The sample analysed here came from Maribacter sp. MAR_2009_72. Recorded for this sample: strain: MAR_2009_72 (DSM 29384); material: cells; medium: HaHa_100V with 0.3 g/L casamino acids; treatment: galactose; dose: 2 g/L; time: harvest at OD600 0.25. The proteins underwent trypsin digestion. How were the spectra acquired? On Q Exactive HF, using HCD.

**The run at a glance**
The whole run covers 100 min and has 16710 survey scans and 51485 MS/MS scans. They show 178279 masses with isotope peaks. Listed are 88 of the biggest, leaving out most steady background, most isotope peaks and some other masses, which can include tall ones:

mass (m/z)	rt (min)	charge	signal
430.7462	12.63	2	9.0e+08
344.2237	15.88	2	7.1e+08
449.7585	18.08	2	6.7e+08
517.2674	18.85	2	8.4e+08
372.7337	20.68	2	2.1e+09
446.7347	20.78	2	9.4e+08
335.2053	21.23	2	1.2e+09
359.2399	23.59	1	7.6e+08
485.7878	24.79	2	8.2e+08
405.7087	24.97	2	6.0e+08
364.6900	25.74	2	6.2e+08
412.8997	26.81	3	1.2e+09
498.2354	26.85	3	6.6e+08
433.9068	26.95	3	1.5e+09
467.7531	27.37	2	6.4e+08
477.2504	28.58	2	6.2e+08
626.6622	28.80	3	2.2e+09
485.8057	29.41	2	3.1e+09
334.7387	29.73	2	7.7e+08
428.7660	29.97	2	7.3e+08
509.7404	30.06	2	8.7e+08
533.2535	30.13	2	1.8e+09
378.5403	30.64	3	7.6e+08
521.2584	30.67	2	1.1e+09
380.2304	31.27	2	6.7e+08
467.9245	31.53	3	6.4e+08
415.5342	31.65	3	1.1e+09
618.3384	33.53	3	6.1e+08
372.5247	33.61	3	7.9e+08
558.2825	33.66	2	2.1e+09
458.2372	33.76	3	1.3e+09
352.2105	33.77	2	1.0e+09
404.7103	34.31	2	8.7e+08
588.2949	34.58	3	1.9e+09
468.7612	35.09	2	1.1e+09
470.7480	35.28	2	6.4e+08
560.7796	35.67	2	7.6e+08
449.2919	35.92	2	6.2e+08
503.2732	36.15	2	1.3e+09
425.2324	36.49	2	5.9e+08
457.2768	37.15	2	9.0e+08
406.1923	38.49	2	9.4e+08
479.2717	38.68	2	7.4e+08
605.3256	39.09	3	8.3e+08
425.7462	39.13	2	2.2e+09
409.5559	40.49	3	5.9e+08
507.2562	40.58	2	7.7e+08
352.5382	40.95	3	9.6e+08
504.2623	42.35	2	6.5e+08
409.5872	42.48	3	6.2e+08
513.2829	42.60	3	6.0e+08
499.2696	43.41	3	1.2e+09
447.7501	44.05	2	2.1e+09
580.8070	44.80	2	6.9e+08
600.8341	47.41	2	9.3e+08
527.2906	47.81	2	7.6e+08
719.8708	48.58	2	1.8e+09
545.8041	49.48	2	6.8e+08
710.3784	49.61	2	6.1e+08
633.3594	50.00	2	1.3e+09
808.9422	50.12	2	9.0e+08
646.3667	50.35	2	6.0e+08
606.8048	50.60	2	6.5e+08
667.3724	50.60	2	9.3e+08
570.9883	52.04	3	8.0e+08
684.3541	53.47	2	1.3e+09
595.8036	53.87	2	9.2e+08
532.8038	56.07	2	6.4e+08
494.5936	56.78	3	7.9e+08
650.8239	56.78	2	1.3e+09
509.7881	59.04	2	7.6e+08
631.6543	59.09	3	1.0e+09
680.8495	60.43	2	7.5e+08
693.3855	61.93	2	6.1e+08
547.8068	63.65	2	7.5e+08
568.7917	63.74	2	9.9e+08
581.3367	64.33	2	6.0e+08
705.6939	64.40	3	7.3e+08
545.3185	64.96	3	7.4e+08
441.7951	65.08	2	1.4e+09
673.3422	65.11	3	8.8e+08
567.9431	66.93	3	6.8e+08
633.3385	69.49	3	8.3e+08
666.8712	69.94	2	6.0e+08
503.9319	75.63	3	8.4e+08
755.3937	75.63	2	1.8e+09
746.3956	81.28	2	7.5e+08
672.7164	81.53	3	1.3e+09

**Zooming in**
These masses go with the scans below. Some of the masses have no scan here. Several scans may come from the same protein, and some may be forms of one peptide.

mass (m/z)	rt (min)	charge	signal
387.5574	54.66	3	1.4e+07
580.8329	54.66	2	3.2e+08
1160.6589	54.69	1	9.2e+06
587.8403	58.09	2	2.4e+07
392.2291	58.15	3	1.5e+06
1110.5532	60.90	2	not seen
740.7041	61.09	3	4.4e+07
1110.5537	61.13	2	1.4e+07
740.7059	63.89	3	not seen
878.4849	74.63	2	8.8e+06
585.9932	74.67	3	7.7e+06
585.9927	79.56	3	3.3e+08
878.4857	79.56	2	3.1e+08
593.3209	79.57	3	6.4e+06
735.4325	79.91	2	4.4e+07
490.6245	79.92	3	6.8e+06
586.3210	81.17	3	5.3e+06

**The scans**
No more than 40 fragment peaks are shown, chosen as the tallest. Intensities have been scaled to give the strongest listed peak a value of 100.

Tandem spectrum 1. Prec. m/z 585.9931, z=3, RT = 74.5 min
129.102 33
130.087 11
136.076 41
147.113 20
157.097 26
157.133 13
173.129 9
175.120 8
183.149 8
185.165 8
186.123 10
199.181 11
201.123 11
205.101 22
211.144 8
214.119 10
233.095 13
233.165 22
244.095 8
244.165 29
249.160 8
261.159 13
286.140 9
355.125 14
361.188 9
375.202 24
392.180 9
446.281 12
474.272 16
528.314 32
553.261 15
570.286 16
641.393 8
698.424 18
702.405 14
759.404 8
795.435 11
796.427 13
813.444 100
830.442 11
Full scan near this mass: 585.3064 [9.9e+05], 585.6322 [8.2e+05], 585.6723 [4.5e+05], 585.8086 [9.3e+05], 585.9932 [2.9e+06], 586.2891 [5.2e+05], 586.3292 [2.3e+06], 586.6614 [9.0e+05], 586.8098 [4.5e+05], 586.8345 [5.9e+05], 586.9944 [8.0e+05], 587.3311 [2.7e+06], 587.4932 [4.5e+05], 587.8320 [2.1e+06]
Ions assigned:
147.113,y1
244.165,y2
528.314,y5
641.393,y6
698.424,y7
813.444,y8
261.159,b2
375.202,b3
474.272,b4
759.404,b7
830.442,b8
129.102,y1-H2O
130.087,y1-NH3
795.435,y8-H2O
796.427,y8-NH3
233.165,a2
183.149,internal-LP-CO
186.123,internal-NV-CO
211.144,internal-LP
214.119,internal-NV
244.095,internal-GDA
286.140,internal-IGD
361.188,internal-FNV
Top candidate: LFNVIGDAIDGLGNLPK, 99%

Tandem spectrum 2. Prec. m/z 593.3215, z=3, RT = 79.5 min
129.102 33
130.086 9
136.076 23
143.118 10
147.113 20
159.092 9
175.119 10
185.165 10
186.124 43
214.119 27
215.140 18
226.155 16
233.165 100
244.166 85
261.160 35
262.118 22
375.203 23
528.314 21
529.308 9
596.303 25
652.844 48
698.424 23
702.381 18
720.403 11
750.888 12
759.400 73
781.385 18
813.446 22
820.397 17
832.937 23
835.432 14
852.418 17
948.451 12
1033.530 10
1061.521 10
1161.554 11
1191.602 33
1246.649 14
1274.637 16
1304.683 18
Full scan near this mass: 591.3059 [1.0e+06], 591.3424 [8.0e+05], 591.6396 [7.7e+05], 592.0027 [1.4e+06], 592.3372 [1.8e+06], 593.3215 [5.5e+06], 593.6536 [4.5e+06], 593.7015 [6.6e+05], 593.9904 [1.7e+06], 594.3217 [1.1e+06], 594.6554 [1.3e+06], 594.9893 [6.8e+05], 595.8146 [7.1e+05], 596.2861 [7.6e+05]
Ions assigned: nothing assigned
Top candidate: no confident match

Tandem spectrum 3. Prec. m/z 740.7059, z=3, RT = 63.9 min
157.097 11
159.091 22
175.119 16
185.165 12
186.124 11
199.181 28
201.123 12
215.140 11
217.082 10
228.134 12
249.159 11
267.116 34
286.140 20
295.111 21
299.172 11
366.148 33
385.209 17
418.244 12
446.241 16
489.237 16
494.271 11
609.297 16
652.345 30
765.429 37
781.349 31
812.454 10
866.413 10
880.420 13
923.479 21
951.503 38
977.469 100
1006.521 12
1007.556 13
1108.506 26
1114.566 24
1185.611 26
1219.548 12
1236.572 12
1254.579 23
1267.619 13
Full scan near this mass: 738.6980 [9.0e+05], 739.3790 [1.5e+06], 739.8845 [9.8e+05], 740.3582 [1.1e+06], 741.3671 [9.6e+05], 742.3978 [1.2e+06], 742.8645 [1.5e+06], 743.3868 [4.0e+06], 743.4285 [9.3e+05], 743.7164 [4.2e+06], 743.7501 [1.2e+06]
Ions assigned:
175.119,y1
494.271,y4
609.297,y5
781.349,y7
880.420,y8
977.469,y9
489.237,y9++
1108.506,y10
1236.572,y11
157.097,b2
286.140,b3
385.209,b4
1219.548,y11-NH3
Top candidate: GVEVVATGSAIQMPVGDDVYGR, 99%

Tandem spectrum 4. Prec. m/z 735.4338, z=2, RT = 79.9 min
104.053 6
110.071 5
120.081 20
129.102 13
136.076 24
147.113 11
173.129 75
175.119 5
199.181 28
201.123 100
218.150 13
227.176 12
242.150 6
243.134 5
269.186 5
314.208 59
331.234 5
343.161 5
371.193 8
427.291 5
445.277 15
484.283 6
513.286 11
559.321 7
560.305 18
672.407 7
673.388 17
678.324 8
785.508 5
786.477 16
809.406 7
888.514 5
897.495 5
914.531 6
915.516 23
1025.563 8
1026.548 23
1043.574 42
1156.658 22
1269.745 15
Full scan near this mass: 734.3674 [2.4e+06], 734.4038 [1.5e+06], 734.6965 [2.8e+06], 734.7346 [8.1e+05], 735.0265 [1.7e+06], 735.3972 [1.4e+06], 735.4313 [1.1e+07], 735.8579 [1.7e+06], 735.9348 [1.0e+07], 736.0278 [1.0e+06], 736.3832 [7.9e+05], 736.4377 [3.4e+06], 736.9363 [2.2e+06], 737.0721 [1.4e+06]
Ions assigned:
147.113,y1
218.150,y2
331.234,y3
445.277,y4
560.305,y5
673.388,y6
786.477,y7
915.516,y8
1043.574,y9
1156.658,y10
1269.745,y11
201.123,b2
314.208,b3
427.291,b4
129.102,y1-H2O
1025.563,y9-H2O
1026.548,y9-NH3
513.286,y9-H2O++
173.129,a2
199.181,internal-LI-CO
227.176,internal-LI
242.150,internal-IQ
243.134,internal-EL
343.161,internal-IN(+0.98)N
371.193,internal-IQE
Top candidate: TVLIQELIN(+0.98)NIAK, 95%

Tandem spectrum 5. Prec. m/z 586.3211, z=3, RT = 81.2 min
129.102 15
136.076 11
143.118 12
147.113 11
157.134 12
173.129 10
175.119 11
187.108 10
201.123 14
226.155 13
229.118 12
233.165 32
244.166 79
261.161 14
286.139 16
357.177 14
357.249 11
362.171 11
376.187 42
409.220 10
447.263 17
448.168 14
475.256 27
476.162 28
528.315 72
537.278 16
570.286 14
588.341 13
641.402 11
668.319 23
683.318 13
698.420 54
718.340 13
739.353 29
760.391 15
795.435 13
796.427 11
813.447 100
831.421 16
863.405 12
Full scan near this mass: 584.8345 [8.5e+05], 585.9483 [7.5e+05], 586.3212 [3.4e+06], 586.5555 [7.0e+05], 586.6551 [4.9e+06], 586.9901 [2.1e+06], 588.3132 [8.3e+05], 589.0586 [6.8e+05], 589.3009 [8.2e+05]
Relative to scan 1, this peptide measures about 0.98 Da heavier. Recurring here: scan 1's b2, y1, y2, y5, y6, y7 and y8. Shifted by that mass: that scan's b3 to 376.187, b4 to 475.256, b7 to 760.391, b8 to 831.421.
Ions assigned:
147.113,y1
244.166,y2
357.249,y3
528.315,y5
641.402,y6
698.420,y7
813.447,y8
261.161,b2
376.187,b3
475.256,b4
588.341,b5
760.391,b7
831.421,b8
129.102,y1-H2O
226.155,y2-H2O
795.435,y8-H2O
796.427,y8-NH3
233.165,a2
447.263,a4
201.123,internal-ID-CO
229.118,internal-ID
286.139,internal-IGD
357.177,internal-IGDA
362.171,internal-FN(+0.98)V
Top candidate: LFN(+0.98)VIGDAIDGLGNLPK, 99%

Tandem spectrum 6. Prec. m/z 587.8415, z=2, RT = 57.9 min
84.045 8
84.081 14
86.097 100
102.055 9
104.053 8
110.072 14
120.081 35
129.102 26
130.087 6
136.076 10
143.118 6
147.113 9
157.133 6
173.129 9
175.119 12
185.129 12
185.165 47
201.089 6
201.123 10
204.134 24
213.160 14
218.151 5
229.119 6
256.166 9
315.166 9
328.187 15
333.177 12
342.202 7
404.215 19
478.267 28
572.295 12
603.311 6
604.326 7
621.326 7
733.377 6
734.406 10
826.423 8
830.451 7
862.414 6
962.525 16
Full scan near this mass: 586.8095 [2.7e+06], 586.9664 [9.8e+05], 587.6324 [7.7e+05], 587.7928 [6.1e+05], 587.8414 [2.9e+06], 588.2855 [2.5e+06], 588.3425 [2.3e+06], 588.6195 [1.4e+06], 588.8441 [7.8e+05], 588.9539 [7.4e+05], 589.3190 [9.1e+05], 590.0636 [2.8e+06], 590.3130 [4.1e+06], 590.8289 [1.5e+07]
Ions assigned:
147.113,y1
218.151,y2
478.267,y4
621.326,y5
734.406,y6
962.525,y8
213.160,b2
328.187,b3
129.102,y1-H2O
130.087,y1-NH3
201.123,y2-NH3
603.311,y5-H2O
185.165,a2
229.119,internal-ID
342.202,internal-IDL
84.081,imm. K-NH3
86.097,imm. L/I
136.076,imm. Y
Top candidate: VIDLIE(+14.02)PYAK, 90%

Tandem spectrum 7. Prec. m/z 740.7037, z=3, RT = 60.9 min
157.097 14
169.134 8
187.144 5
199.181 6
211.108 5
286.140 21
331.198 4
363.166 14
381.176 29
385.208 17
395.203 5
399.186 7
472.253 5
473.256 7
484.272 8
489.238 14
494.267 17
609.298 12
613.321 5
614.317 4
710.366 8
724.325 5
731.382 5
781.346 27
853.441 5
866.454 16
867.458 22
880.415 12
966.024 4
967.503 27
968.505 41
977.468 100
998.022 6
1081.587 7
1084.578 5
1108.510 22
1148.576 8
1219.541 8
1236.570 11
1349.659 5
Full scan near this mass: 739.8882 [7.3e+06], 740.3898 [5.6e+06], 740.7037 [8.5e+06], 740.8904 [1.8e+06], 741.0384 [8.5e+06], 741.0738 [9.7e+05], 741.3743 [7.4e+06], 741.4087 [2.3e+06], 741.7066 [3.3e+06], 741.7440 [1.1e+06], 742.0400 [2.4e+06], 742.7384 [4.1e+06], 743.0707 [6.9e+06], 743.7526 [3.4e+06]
Same precursor as scan 3, but 3 min earlier. The peaks in common include that scan's y4, y5, y7, y8, y9, y9++, y10 and y11.
Ions assigned:
395.203,y3
494.267,y4
609.298,y5
724.325,y6
781.346,y7
880.415,y8
977.468,y9
489.238,y9++
1108.510,y10
1236.570,y11
1349.659,y12
157.097,b2
286.140,b3
385.208,b4
484.272,b5
1219.541,y11-NH3
853.441,b10-H2O
Top candidate: GVEVVATGSAIQMPVGDDVYGR, 99%

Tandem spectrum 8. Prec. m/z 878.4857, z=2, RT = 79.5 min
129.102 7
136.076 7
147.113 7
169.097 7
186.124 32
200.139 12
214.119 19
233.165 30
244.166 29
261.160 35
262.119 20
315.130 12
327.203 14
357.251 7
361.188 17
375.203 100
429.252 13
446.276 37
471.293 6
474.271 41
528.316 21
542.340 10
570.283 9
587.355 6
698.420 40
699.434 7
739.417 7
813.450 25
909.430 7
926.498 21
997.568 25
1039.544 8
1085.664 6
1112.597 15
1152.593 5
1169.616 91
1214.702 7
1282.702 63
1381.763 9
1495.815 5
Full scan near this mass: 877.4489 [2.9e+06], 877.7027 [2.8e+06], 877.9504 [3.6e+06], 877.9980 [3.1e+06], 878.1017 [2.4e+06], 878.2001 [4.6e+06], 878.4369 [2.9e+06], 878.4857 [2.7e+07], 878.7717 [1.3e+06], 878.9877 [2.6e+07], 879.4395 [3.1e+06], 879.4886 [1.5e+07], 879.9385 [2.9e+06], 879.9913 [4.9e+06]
Same neutral mass as scan 1, at another charge, but 5 min later. The peaks in common include scan 1's b2, b3, b4, y1, y2, y5, y7 and y8.
Ions assigned:
147.113,y1
244.166,y2
357.251,y3
471.293,y4
528.316,y5
698.420,y7
813.450,y8
997.568,y10
1112.597,y11
1169.616,y12
1282.702,y13
1381.763,y14
1495.815,y15
261.160,b2
375.203,b3
474.271,b4
587.355,b5
129.102,y1-H2O
1152.593,y12-NH3
926.498,b9-NH3
233.165,a2
446.276,a4
186.124,internal-NV-CO
214.119,internal-NV
262.119,internal-FN
327.203,internal-NVI
361.188,internal-FNV
Top candidate: LFNVIGDAIDGLGNLPK, 99%

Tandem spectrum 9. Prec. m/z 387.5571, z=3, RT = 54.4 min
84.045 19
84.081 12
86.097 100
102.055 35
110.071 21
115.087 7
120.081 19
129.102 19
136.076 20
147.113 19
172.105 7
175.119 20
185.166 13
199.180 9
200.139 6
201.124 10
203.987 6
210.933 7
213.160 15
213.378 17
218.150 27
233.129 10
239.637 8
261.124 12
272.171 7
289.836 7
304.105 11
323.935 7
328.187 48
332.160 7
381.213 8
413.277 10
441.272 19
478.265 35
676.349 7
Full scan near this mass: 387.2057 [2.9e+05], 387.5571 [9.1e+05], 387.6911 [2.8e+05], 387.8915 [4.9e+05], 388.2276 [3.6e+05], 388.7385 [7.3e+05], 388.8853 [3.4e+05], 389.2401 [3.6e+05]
Against scan 6, this peptide measures about 14.02 Da lighter. Shared peaks include scan 6's b2, b3, y1, y2 and y4.
Ions assigned:
147.113,y1
218.150,y2
381.213,y3
478.265,y4
239.637,y4++
213.160,b2
328.187,b3
441.272,b4
129.102,y1-H2O
200.139,y2-H2O
201.124,y2-NH3
185.166,a2
413.277,a4
233.129,internal-PY-CO
261.124,internal-PY
332.160,internal-PYA
84.045,imm. E-H2O
84.081,imm. K-NH3
86.097,imm. L/I
102.055,imm. E
136.076,imm. Y
Top candidate: VIDLIEPYAK, 99%

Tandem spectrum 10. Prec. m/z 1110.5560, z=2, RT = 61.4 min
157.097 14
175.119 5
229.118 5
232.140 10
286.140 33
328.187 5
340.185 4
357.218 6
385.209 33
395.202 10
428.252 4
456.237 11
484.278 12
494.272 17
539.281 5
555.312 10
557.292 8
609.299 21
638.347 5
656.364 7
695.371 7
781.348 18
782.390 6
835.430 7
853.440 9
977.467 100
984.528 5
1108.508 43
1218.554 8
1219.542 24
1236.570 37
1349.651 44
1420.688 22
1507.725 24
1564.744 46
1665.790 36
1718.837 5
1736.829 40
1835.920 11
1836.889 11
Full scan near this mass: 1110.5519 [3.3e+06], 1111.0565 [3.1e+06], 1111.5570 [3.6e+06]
The same neutral mass as scan 3, at another charge, but 2 min earlier. Shared peaks include scan 3's b4, y1, y4, y5, y7, y9, y10 and y11.
Ions assigned:
175.119,y1
232.140,y2
395.202,y3
494.272,y4
609.299,y5
781.348,y7
977.467,y9
1108.508,y10
1236.570,y11
1349.651,y12
1420.688,y13
1507.725,y14
1564.744,y15
1665.790,y16
1736.829,y17
157.097,b2
286.140,b3
385.209,b4
484.278,b5
555.312,b6
656.364,b7
984.528,b11
1218.554,y11-H2O
1219.542,y11-NH3
638.347,b7-H2O
695.371,b8-H2O
853.440,b10-H2O
229.118,internal-VE
328.187,internal-VEV
Top candidate: GVEVVATGSAIQMPVGDDVYGR, 99%

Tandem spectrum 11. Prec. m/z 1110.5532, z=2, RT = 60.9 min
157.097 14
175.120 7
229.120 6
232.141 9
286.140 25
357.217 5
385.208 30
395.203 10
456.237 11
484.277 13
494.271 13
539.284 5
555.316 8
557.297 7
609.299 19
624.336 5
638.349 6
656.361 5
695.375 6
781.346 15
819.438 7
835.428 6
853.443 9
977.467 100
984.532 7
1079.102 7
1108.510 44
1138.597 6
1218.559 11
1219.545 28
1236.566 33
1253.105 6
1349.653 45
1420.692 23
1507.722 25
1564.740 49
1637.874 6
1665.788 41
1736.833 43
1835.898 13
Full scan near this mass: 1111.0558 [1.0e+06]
The same neutral mass as scan 7, at another charge and at about the same time. The peaks in common include scan 7's y3, y4, y5, y7, y9, y10, y11 and y12.
Ions assigned:
175.120,y1
232.141,y2
395.203,y3
494.271,y4
609.299,y5
781.346,y7
977.467,y9
1108.510,y10
1236.566,y11
1349.653,y12
1420.692,y13
1507.722,y14
1564.740,y15
1665.788,y16
1736.833,y17
1835.898,y18
157.097,b2
286.140,b3
385.208,b4
484.277,b5
555.316,b6
656.361,b7
984.532,b11
1218.559,y11-H2O
1219.545,y11-NH3
638.349,b7-H2O
695.375,b8-H2O
853.443,b10-H2O
229.120,internal-VE
Top candidate: GVEVVATGSAIQMPVGDDVYGR, 99%

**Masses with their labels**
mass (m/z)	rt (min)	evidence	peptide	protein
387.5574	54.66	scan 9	VIDLIEPYAK	atpD
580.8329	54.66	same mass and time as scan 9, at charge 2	VIDLIEPYAK	atpD
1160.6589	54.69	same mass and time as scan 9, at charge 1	VIDLIEPYAK	atpD
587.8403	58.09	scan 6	VIDLIE(+14.02)PYAK	atpD
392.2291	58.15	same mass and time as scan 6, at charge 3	VIDLIE(+14.02)PYAK	atpD
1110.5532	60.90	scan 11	GVEVVATGSAIQMPVGDDVYGR	atpD
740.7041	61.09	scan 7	GVEVVATGSAIQMPVGDDVYGR	atpD
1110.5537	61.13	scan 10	GVEVVATGSAIQMPVGDDVYGR	atpD
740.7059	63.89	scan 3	GVEVVATGSAIQMPVGDDVYGR	atpD
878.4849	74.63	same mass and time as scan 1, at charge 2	LFNVIGDAIDGLGNLPK	atpD
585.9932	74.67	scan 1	LFNVIGDAIDGLGNLPK	atpD
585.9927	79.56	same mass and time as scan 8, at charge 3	LFNVIGDAIDGLGNLPK	atpD
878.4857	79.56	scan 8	LFNVIGDAIDGLGNLPK	atpD
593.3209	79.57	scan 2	no label	-
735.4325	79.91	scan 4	TVLIQELIN(+0.98)NIAK	atpD
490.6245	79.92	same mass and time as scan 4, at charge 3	TVLIQELIN(+0.98)NIAK	atpD
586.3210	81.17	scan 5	LFN(+0.98)VIGDAIDGLGNLPK	atpD

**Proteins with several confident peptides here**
- Scans 1, 3, 4, 5, 6, 7, 8, 9, 10 and 11: 4 peptides of ATP synthase subunit beta (atpD, A0A1H4KC18, Maribacter dokdonensis). These scans cover residues 70-108, 139-148 and 163-175 of its 502 residues.